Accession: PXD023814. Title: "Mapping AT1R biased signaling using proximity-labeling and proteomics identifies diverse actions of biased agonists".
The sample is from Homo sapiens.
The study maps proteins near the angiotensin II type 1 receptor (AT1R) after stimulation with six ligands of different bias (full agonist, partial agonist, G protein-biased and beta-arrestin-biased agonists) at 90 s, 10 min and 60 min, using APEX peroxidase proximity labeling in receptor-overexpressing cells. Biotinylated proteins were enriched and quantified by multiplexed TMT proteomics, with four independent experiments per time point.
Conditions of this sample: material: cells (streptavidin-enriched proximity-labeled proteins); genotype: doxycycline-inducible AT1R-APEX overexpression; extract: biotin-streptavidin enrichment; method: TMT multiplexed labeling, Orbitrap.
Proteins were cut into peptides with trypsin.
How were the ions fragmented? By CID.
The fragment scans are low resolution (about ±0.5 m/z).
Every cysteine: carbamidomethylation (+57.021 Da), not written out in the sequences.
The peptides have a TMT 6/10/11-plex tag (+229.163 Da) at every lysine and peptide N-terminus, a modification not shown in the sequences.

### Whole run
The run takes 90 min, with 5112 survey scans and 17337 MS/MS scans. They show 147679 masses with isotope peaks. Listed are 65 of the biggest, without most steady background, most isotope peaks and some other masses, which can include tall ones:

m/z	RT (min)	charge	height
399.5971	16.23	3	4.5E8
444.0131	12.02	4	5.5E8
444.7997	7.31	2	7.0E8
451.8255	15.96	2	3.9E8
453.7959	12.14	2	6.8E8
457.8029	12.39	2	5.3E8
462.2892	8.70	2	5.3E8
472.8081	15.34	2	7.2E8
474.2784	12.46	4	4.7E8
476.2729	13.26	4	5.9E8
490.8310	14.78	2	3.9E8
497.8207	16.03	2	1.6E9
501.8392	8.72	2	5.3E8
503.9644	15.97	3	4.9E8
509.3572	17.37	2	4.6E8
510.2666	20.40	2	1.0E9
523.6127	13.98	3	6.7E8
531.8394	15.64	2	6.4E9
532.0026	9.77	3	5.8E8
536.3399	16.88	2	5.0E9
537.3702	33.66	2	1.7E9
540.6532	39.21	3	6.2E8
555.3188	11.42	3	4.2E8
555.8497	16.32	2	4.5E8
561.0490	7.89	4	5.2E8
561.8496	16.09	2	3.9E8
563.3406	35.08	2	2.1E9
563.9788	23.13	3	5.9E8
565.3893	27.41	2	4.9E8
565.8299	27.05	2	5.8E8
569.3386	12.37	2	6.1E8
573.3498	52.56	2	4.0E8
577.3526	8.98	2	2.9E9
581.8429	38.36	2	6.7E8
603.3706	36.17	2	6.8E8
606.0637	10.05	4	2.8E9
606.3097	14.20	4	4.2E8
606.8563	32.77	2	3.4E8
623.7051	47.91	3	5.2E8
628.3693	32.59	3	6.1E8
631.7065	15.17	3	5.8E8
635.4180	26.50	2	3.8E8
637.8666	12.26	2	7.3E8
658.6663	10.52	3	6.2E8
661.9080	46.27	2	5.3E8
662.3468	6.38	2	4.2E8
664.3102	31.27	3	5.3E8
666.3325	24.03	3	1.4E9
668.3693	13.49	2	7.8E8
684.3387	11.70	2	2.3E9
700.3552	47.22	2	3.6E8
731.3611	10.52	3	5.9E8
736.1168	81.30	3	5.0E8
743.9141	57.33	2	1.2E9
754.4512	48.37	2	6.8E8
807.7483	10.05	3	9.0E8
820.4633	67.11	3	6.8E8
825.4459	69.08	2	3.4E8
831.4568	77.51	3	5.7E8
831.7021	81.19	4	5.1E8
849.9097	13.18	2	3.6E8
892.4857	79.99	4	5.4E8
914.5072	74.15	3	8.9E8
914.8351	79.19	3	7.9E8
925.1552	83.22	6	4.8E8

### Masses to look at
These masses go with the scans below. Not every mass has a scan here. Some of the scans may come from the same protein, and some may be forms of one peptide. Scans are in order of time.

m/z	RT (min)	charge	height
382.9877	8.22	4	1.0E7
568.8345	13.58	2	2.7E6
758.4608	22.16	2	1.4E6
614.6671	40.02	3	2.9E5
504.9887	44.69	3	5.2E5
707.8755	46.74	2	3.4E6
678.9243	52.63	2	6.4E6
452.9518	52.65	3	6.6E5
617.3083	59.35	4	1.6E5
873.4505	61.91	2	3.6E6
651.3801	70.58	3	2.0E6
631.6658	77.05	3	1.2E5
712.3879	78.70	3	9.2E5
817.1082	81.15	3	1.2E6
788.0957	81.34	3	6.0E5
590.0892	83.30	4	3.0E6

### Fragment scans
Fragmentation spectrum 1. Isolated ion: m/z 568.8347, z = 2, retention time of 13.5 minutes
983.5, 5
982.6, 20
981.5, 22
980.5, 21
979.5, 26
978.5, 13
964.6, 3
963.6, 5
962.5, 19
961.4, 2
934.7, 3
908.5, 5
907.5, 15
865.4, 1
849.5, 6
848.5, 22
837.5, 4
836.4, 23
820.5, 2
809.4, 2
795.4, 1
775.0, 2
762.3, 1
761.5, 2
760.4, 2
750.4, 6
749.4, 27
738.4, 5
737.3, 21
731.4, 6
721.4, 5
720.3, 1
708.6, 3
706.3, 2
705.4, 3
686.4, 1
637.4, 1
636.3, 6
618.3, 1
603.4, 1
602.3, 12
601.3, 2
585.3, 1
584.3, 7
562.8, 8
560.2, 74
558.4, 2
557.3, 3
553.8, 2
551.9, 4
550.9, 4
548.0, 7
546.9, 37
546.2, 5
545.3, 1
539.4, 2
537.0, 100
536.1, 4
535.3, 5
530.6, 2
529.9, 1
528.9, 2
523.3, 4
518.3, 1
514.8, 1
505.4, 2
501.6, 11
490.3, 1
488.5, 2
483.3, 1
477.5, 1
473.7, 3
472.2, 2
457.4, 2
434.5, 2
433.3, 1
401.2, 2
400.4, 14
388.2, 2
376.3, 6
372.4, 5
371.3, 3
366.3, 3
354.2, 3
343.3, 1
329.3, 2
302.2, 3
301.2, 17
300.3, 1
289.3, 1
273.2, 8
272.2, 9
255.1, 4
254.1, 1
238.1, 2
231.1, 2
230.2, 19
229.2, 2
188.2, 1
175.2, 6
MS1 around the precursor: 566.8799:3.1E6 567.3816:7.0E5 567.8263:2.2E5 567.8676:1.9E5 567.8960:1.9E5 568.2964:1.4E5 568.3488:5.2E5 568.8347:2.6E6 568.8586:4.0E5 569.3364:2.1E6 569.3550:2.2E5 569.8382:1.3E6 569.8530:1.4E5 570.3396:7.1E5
Leading candidate: AVTTFVNR (prob. 99%)
Peak annotations: y1 175.2; y3 388.2; y4 535.3; y5 636.3; y6 737.3; y7 836.4; b1 301.2; b2 400.4; b4 602.3; b5 749.4; b6 848.5; b7 962.5; y2-17 272.2; y3-17 371.3; b4-18 584.3; b5-18 731.4; a5 721.4; a6 820.5; parent-18^2 560.2; b2 iso1 401.2; b4-18 iso1 585.3; b4 iso1 603.4; y5 iso1 637.4; y6 iso1 738.4; b5 iso1 750.4; y7 iso1 837.5; b6 iso1 849.5; b7 iso1 963.6

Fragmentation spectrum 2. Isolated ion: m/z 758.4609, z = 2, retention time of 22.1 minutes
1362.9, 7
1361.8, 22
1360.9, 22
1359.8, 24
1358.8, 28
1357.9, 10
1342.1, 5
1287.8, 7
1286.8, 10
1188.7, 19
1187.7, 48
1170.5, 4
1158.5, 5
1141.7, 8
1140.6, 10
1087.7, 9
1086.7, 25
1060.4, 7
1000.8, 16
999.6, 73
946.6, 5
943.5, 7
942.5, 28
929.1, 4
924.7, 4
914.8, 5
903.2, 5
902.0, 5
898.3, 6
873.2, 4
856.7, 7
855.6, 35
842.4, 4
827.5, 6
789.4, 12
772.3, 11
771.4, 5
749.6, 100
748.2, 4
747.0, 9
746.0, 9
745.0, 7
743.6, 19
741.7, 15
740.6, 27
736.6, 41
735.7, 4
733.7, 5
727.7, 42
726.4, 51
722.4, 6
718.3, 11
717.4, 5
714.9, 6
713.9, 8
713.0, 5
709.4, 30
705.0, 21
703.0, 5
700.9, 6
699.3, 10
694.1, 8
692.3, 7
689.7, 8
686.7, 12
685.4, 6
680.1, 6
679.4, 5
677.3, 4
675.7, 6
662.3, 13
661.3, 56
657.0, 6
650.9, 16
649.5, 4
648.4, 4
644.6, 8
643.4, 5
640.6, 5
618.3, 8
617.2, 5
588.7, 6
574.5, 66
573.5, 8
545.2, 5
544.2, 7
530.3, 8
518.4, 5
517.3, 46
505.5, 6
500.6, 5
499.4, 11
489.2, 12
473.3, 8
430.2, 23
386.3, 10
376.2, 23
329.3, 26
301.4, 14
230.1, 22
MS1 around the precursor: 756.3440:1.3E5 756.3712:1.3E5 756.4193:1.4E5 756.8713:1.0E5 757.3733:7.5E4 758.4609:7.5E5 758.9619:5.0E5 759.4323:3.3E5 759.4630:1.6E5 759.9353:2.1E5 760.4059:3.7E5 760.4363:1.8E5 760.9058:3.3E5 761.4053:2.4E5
Leading candidate: VTSPLQSPTK (prob. 99%)
Peak annotations: y1 376.2; y3 574.5; y4 661.3; y5 789.4; y7 999.6; y8 1086.7; y9 1187.7; b1 329.3; b2 430.2; b3 517.3; b6 855.6; b7 942.5; b9 1140.6; y4-18 643.4; y5-18 771.4; b3-18 499.4; b5-18 709.4; a3 489.2; a6 827.5; parent-18^2 749.6; b3-18 iso1 500.6; b3 iso1 518.4; y4 iso1 662.3; b6 iso1 856.7; b7 iso1 943.5; y8 iso1 1087.7; b9 iso1 1141.7; y9 iso1 1188.7

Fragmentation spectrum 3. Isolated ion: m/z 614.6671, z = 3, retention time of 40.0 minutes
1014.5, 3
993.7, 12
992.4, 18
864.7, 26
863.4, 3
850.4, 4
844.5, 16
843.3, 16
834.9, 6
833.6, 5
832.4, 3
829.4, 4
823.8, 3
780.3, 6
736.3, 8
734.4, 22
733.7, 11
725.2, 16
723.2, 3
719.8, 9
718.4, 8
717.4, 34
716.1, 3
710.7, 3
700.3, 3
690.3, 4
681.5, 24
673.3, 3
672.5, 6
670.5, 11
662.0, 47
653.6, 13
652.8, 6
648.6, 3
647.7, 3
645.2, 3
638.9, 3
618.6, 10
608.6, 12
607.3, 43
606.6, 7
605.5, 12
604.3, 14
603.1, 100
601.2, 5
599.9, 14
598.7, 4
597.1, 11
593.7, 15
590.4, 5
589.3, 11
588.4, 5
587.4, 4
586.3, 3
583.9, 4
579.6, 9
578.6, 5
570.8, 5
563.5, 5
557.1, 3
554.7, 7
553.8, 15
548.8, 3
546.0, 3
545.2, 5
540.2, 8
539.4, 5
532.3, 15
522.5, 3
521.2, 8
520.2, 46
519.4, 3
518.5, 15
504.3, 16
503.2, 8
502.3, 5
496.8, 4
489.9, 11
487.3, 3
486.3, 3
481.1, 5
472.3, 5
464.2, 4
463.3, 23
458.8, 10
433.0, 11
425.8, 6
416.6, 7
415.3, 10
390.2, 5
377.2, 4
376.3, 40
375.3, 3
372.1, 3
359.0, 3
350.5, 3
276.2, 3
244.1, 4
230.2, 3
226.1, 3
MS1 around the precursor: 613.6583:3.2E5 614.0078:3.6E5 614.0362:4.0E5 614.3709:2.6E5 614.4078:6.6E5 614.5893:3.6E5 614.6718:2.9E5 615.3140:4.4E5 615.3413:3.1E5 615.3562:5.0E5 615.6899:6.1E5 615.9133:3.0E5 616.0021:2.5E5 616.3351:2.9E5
Leading candidate: CLTLFQNESGSK (prob. 99%)
Peak annotations: y1 376.3; y2 463.3; y3 520.2; y4 607.3; y5 736.3; y6 850.4; y6^2 425.8; y7^2 489.9; y10^2 670.5; b1 390.2; b2 503.2; b4 717.4; b6 992.4; b7^2 553.8; b9^2 662.0; b11^2 733.7; y3-18 502.3; y4-18 589.3; b3-18 586.3; b10-18^2 681.5; parent-18^3 608.6; y1 iso1 377.2; y2 iso1 464.2; y3 iso1 521.2

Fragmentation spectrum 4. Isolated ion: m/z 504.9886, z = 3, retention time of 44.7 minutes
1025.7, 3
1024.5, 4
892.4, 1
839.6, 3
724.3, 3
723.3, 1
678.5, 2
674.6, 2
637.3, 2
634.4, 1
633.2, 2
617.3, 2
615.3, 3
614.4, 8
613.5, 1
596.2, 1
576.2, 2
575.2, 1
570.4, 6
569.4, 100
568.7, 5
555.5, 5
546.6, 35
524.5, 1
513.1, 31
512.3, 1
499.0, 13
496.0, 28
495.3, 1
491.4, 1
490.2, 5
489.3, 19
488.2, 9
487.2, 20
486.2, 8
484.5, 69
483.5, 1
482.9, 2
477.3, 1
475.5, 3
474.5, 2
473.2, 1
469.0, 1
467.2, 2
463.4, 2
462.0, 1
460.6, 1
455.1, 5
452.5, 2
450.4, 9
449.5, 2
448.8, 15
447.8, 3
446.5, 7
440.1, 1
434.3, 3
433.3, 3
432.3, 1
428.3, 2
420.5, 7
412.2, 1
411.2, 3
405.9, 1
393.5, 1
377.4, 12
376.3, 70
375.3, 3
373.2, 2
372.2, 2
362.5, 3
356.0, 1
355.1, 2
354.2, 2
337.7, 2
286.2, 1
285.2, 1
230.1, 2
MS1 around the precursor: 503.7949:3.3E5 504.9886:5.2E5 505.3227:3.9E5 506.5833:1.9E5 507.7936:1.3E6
Leading candidate: GLTLPGAGAGIK (prob. 99%)
Peak annotations: y1 376.3; y2 489.3; y3 546.6; y4 617.3; y5^2 337.7; y6^2 373.2; y8^2 450.4; b4 614.4; b7 839.6; b7^2 420.5; b8^2 448.8; b9^2 484.5; b10 1024.5; b10^2 513.1; b11^2 569.4; b7-18^2 411.2; parent-18^3 499.0; y1 iso1 377.4; y2 iso1 490.2; b4 iso1 615.3; b10 iso1 1025.7

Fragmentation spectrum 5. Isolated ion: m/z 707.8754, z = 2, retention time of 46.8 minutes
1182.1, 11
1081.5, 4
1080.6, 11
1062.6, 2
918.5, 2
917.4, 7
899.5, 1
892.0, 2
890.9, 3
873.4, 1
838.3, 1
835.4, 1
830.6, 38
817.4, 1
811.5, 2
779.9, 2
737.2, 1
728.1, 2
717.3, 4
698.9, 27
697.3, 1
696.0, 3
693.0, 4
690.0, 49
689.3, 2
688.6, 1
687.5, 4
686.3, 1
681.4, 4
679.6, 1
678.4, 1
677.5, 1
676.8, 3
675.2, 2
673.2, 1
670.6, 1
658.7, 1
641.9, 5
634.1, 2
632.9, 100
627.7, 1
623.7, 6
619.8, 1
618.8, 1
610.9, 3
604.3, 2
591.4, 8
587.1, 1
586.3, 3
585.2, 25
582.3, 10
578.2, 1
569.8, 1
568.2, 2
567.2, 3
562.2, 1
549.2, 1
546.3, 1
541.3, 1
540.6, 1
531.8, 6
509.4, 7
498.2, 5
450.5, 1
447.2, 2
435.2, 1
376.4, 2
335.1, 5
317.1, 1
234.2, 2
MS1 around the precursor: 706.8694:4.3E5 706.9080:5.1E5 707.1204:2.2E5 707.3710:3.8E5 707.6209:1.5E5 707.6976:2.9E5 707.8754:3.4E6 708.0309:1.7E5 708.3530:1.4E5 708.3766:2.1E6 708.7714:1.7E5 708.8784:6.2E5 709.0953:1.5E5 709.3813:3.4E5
Leading candidate: TCLLISYTTN (prob. 99%)
Peak annotations: y2 234.2; y3 335.1; y4 498.2; y5 585.2; b3 604.3; b4 717.3; b5 830.6; b6 917.4; b7 1080.6; y5-18 567.2; y6-17 681.4; parent-18^2 698.9; b6 iso1 918.5; b7 iso1 1081.5

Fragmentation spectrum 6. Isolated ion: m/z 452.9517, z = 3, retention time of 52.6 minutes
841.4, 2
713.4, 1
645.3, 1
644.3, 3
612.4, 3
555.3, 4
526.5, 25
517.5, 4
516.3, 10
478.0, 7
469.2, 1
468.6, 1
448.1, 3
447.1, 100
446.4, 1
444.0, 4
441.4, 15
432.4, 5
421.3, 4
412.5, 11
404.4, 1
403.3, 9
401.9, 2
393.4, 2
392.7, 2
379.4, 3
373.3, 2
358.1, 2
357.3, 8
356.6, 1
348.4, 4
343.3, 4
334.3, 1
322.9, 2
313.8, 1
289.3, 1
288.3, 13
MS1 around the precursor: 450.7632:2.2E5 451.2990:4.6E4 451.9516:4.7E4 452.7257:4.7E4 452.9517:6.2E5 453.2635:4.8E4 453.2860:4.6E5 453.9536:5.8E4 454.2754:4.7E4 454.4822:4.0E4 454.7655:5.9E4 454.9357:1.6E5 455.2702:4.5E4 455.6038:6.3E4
Leading candidate: LLVGTQIDLR (prob. 99%)
Peak annotations: y2 288.3; y3 403.3; y4 516.3; y5 644.3; y5^2 322.9; y6^2 373.3; b1 343.3; b3 555.3; b4 612.4; b5^2 357.3; b6^2 421.3; b7^2 478.0; y7-18^2 392.7; b5-18^2 348.4; b6-18^2 412.5; b8-18^2 526.5; parent-18^3 447.1; y3 iso1 404.4; y5 iso1 645.3

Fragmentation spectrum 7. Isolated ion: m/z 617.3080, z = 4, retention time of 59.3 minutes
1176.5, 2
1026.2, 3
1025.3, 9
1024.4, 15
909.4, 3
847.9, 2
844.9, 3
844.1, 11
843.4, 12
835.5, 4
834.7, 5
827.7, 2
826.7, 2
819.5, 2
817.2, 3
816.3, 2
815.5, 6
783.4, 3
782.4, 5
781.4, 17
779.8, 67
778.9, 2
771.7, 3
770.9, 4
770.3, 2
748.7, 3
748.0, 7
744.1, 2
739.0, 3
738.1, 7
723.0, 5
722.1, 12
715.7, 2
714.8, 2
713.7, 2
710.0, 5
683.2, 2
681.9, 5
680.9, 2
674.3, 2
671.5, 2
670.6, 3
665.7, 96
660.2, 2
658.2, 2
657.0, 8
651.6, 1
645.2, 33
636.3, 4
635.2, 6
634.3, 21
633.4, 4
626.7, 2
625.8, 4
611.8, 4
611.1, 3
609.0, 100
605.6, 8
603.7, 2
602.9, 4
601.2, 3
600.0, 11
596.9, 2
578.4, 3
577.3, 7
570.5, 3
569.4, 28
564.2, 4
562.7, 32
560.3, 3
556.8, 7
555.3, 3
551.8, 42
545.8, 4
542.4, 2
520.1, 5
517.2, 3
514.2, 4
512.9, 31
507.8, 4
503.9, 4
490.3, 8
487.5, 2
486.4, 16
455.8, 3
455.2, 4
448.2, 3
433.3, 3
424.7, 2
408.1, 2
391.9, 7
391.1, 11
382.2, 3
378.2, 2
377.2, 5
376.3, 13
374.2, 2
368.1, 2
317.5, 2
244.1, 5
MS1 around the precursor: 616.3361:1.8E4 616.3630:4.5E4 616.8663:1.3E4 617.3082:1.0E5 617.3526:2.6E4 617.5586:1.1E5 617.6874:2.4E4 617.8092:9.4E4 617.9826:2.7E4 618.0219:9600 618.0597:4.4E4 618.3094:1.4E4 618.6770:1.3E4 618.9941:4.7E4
Leading candidate: SMEGFQDLLNMRPDQSNVR (prob. 99%)
Peak annotations: y7 815.5; y8^2 486.4; y9^2 551.8; y10^2 609.0; y11^2 665.7; y12^2 722.1; y13^2 779.8; y14^2 843.4; y14^3 562.7; b2 448.2; b3 577.3; b4 634.3; b5 781.4; b5^2 391.1; b6 909.4; b7 1024.4; b7^2 512.9; b8^2 569.4; y10-18^2 600.0; b3 iso1 578.4; b4 iso1 635.2; b5 iso1 782.4; y7 iso1 816.3; b7 iso1 1025.3

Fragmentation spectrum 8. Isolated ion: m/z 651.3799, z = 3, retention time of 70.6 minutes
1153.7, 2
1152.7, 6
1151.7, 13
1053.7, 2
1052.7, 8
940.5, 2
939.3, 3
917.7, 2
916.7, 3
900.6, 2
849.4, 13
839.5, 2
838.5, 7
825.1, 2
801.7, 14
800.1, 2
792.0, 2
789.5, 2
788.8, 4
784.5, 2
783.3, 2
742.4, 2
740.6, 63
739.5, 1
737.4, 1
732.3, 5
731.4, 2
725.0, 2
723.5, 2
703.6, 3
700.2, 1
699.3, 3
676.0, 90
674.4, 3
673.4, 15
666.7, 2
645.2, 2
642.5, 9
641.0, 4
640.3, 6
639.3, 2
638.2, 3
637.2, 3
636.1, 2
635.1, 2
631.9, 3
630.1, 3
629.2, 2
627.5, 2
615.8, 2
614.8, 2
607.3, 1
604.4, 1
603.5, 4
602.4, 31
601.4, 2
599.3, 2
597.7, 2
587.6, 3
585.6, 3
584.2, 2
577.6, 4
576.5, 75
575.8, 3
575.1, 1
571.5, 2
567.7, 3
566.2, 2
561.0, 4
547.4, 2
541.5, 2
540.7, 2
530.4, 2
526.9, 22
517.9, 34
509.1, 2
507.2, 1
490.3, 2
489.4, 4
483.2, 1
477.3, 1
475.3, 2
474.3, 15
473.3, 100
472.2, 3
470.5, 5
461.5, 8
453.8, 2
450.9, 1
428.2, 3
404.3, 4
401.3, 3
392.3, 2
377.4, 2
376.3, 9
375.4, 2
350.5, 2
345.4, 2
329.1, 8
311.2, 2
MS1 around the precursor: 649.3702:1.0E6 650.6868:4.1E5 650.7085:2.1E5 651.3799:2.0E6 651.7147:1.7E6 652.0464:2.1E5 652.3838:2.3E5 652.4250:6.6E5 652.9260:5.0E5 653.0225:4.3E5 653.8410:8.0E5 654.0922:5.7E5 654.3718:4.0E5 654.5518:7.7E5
Leading candidate: DPPWITLVQAEPK (prob. 99%)
Peak annotations: y1 376.3; y2 473.3; y3 602.4; y4 673.4; y5 801.7; y6 900.6; b5 838.5; b7 1052.7; b7^2 526.9; b8 1151.7; b8^2 576.5; b10^2 676.0; b11^2 740.6; b7-18^2 517.9; y1 iso1 377.4; y2 iso1 474.3; y3 iso1 603.5; y4 iso1 674.4; b5 iso1 839.5; b7 iso1 1053.7; b8 iso1 1152.7

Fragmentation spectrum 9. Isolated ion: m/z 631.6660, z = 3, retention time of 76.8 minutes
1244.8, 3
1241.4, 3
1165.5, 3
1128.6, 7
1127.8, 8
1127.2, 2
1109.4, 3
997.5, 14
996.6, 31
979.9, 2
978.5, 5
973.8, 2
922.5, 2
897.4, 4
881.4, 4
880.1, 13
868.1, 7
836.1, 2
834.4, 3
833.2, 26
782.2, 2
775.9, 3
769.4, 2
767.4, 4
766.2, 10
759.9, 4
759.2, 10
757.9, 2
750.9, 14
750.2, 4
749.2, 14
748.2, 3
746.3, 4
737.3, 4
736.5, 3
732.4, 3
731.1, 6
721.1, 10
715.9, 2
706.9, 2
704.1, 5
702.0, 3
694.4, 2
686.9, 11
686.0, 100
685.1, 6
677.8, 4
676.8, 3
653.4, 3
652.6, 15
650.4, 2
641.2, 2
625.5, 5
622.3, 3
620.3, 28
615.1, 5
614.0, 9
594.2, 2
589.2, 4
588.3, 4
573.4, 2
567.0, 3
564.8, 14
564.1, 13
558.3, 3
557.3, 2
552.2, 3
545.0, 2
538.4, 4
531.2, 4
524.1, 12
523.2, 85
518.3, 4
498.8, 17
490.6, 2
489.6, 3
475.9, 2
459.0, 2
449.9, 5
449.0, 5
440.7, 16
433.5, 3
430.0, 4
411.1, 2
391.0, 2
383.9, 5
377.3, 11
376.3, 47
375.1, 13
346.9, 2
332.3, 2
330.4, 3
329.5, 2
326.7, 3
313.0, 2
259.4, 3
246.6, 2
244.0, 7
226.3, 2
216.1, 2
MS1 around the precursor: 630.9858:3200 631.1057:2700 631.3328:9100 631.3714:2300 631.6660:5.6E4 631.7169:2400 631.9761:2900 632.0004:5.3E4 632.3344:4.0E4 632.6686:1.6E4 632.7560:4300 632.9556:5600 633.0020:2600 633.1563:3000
Leading candidate: VFLDEYMNEFK (prob. 99%)
Peak annotations: y1 376.3; y2 523.2; y4 766.2; y5 897.4; b5 833.2; b6 996.6; b6^2 498.8; b7 1127.8; b7^2 564.1; b9^2 686.0; b10^2 759.2; b6-18 978.5; y5-17^2 or y5-18^2 440.7; y3 or y8^2 652.6; y1 iso1 377.3; y2 iso1 524.1; y4 iso1 767.4; b5 iso1 834.4; b6 iso1 997.5

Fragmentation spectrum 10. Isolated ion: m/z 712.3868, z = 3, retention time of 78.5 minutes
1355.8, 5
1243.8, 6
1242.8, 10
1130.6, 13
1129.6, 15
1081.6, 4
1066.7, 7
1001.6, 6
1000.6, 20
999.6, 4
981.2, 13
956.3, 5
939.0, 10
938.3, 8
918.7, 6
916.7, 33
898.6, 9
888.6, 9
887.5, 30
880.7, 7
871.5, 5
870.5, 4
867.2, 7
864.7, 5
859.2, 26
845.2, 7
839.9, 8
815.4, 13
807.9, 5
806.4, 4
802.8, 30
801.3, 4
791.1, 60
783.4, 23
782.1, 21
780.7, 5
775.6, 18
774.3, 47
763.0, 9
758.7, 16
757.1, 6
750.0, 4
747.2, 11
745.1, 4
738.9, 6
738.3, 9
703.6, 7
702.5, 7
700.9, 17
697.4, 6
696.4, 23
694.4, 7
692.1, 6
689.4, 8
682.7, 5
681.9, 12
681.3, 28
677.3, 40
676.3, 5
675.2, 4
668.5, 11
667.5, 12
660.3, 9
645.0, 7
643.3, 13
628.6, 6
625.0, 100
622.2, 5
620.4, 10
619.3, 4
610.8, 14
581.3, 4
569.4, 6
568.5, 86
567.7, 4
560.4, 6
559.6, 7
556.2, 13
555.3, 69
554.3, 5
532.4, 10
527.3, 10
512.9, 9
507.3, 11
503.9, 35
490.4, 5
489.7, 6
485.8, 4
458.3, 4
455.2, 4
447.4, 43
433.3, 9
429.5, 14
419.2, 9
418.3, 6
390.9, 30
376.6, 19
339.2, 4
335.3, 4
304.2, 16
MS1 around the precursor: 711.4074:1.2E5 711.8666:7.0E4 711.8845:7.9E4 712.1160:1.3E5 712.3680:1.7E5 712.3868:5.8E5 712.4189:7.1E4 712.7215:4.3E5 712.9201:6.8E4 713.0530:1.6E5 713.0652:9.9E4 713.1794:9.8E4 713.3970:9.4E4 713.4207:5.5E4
Leading candidate: GMHPQLLELLNQLDER (prob. 99%)
Peak annotations: y2 304.2; y3 419.2; y4 532.4; y5 660.3; y6 774.3; y7 887.5; y8 1000.6; y9 1129.6; y10 1242.8; y11 1355.8; y13^2 791.1; b2 418.3; b3 555.3; b5^2 390.9; b6^2 447.4; b7^2 503.9; b8^2 568.5; b9^2 625.0; b10^2 681.3; b11^2 738.3; b12^2 802.8; b13^2 859.2; b14^2 916.7; b15^2 981.2; y5-17 643.3; y7-17 870.5; a3 527.3; b3 iso1 556.2; y7 iso1 888.6; y8 iso1 1001.6; y9 iso1 1130.6; y10 iso1 1243.8

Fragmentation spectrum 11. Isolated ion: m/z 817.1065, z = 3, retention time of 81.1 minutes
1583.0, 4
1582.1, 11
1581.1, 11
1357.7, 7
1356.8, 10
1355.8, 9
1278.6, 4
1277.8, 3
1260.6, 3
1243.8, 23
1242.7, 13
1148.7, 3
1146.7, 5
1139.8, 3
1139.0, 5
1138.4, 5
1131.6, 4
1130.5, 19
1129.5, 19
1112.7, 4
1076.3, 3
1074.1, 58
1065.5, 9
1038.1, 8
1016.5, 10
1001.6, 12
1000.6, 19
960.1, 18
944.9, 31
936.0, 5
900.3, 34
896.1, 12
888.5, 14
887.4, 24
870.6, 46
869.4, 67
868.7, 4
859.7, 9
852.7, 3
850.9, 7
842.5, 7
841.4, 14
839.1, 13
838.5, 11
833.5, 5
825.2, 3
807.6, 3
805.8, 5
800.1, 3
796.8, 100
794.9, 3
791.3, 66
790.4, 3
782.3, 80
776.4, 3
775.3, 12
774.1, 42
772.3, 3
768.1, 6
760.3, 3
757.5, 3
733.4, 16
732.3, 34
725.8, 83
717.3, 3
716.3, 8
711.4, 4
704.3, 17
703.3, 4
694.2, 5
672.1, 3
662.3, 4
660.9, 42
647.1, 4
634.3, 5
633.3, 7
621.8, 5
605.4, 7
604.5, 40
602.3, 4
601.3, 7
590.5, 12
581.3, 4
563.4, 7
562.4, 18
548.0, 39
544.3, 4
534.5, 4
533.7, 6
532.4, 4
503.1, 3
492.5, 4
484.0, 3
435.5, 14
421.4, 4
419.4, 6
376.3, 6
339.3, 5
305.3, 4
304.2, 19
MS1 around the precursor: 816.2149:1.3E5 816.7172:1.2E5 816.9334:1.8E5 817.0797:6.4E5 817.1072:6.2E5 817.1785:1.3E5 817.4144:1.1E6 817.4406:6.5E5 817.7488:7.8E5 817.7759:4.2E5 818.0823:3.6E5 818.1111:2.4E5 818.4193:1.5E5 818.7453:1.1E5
Relative to scan 10, the neutral mass is about 314.16 Da heavier. The peaks in common include that scan's y2, y7, y8, y9, y10, y11 and y13^2. Moved by the same mass, divided by the ion's charge: scan 10's b2 to 732.3 (b5 here), b3 to 869.4 (b6 here), b5^2 to 548.0 (b8^2 here), b6^2 to 604.5 (b9^2 here), b7^2 to 660.9 (b10^2 here).
Leading candidate: SINGMHPQLLELLNQLDER (prob. 99%)
Peak annotations: y2 304.2; y7 887.4; y8 1000.6; y9 1129.5; y10 1242.7; y10^2 621.8; y11 1355.8; y13^2 791.3; y14^2 859.7; b3 544.3; b4 601.3; b5 732.3; b6 869.4; b6^2 435.5; b8^2 548.0; b9^2 604.5; b10^2 660.9; b11^2 725.8; b12^2 782.3; b13^2 838.5; b16^2 1016.5; a5 704.3; a6 841.4; b5 iso1 733.4; b6 iso1 870.6; y7 iso1 888.5; y8 iso1 1001.6

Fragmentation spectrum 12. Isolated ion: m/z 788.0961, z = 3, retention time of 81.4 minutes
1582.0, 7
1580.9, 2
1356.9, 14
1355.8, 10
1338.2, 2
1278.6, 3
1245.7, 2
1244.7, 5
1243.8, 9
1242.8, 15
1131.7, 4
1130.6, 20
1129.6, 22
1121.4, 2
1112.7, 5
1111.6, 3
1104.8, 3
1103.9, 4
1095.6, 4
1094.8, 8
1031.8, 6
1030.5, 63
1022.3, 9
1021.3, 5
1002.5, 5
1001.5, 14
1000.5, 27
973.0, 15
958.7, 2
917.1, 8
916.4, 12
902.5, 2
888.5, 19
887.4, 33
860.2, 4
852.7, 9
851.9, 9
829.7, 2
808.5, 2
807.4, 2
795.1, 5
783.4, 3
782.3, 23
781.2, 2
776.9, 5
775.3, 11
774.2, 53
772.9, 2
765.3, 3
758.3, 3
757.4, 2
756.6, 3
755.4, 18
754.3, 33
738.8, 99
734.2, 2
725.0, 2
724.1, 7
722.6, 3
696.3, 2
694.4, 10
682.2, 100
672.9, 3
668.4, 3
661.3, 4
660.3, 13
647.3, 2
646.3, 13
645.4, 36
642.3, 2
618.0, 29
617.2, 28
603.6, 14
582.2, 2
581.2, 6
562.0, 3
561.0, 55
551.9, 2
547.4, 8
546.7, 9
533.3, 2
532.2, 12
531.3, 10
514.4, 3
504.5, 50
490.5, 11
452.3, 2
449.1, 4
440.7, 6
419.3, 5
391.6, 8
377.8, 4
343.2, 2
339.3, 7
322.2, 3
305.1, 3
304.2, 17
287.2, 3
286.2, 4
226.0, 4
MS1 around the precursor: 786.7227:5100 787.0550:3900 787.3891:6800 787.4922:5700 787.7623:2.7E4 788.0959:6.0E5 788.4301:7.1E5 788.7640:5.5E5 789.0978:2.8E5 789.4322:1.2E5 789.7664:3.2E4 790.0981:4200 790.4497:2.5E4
Compared with scan 11, the neutral mass is about 87.03 Da lighter. Recurring here: scan 11's y2, y7, y8, y9, y10 and y11. Shifted by that mass, divided by the ion's charge: scan 11's b5 to 645.4 (b4 here), b6^2 to 391.6 (b5^2 here), b8^2 to 504.5 (b7^2 here), b9^2 to 561.0 (b8^2 here), b11^2 to 682.2 (b10^2 here).
Leading candidate: INGMHPQLLELLNQLDER (prob. 99%)
Peak annotations: y2 304.2; y3 419.3; y4 532.2; y5 660.3; y6 774.2; y7 887.4; y8 1000.5; y9 1129.6; y10 1242.8; y11 1355.8; y13 1580.9; b1 343.2; b4 645.4; b5^2 391.6; b7^2 504.5; b8^2 561.0; b10^2 682.2; b11^2 738.8; b12^2 795.1; b13^2 851.9; b15^2 973.0; b16^2 1030.5; b17^2 1094.8; y2-18 286.2; y5-18 642.3; b5-17 765.3; a5 754.3; y4 iso1 533.3; b4 iso1 646.3; y5 iso1 661.3; y6 iso1 775.3; y7 iso1 888.5; y8 iso1 1001.5; y10 iso1 1243.8

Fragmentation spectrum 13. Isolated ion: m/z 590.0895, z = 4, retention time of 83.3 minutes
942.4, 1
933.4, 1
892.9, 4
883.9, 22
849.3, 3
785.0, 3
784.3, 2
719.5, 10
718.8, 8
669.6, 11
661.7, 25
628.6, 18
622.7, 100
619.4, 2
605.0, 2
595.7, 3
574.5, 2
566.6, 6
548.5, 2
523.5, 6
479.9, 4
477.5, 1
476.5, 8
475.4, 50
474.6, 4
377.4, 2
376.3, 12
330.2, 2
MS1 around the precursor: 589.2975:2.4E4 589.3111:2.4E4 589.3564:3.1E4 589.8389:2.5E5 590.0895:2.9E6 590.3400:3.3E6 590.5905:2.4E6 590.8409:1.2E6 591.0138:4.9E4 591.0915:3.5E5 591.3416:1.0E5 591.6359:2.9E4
Leading candidate: NPHVALYALEVMESVVK (prob. 99%)
Peak annotations: y1 376.3; y2 475.4; y3 574.5; y4 661.7; b9^2 605.0; b10^2 669.6; b13^2 849.3; b14^2 892.9; b14-18^2 or b14-17^2 883.9; y1 iso1 377.4; y2 iso1 476.5

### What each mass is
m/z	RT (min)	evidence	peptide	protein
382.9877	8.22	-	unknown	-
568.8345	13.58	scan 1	AVTTFVNR	HGS
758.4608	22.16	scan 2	VTSPLQSPTK	PLEKHA7
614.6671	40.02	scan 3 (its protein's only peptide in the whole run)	CLTLFQNESGSK	PRKD3 (rests on one peptide)
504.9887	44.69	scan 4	GLTLPGAGAGIK	SLC6A6
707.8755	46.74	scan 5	TCLLISYTTN	CDC42 (or a close relative)
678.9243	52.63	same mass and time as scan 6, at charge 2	LLVGTQIDLR	CDC42
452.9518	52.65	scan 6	LLVGTQIDLR	CDC42
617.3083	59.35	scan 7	SMEGFQDLLNMRPDQSNVR	SLC12A6
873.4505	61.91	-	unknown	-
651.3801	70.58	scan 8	DPPWITLVQAEPK	MICALL1
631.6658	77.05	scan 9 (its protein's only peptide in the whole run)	VFLDEYMNEFK	MYO9A (rests on one peptide)
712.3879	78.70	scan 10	GMHPQLLELLNQLDER	HGS
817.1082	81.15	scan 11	SINGMHPQLLELLNQLDER	HGS
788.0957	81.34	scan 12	INGMHPQLLELLNQLDER	HGS
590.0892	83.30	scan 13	NPHVALYALEVMESVVK	HGS

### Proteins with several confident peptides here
- Scans 1, 10, 11, 12 and 13: 5 peptides of Hepatocyte growth factor-regulated tyrosine kinase substrate (HGS, O14964). These scans cover residues 57-73, 415-422 and 445-463 of its 777 residues.
- Scans 5 and 6: 2 peptides of Cell division control protein 42 homolog (CDC42, P60953). These scans cover residues 17-26 and 111-120 of its 191 residues. 1 of the peptides could also come from a close relative.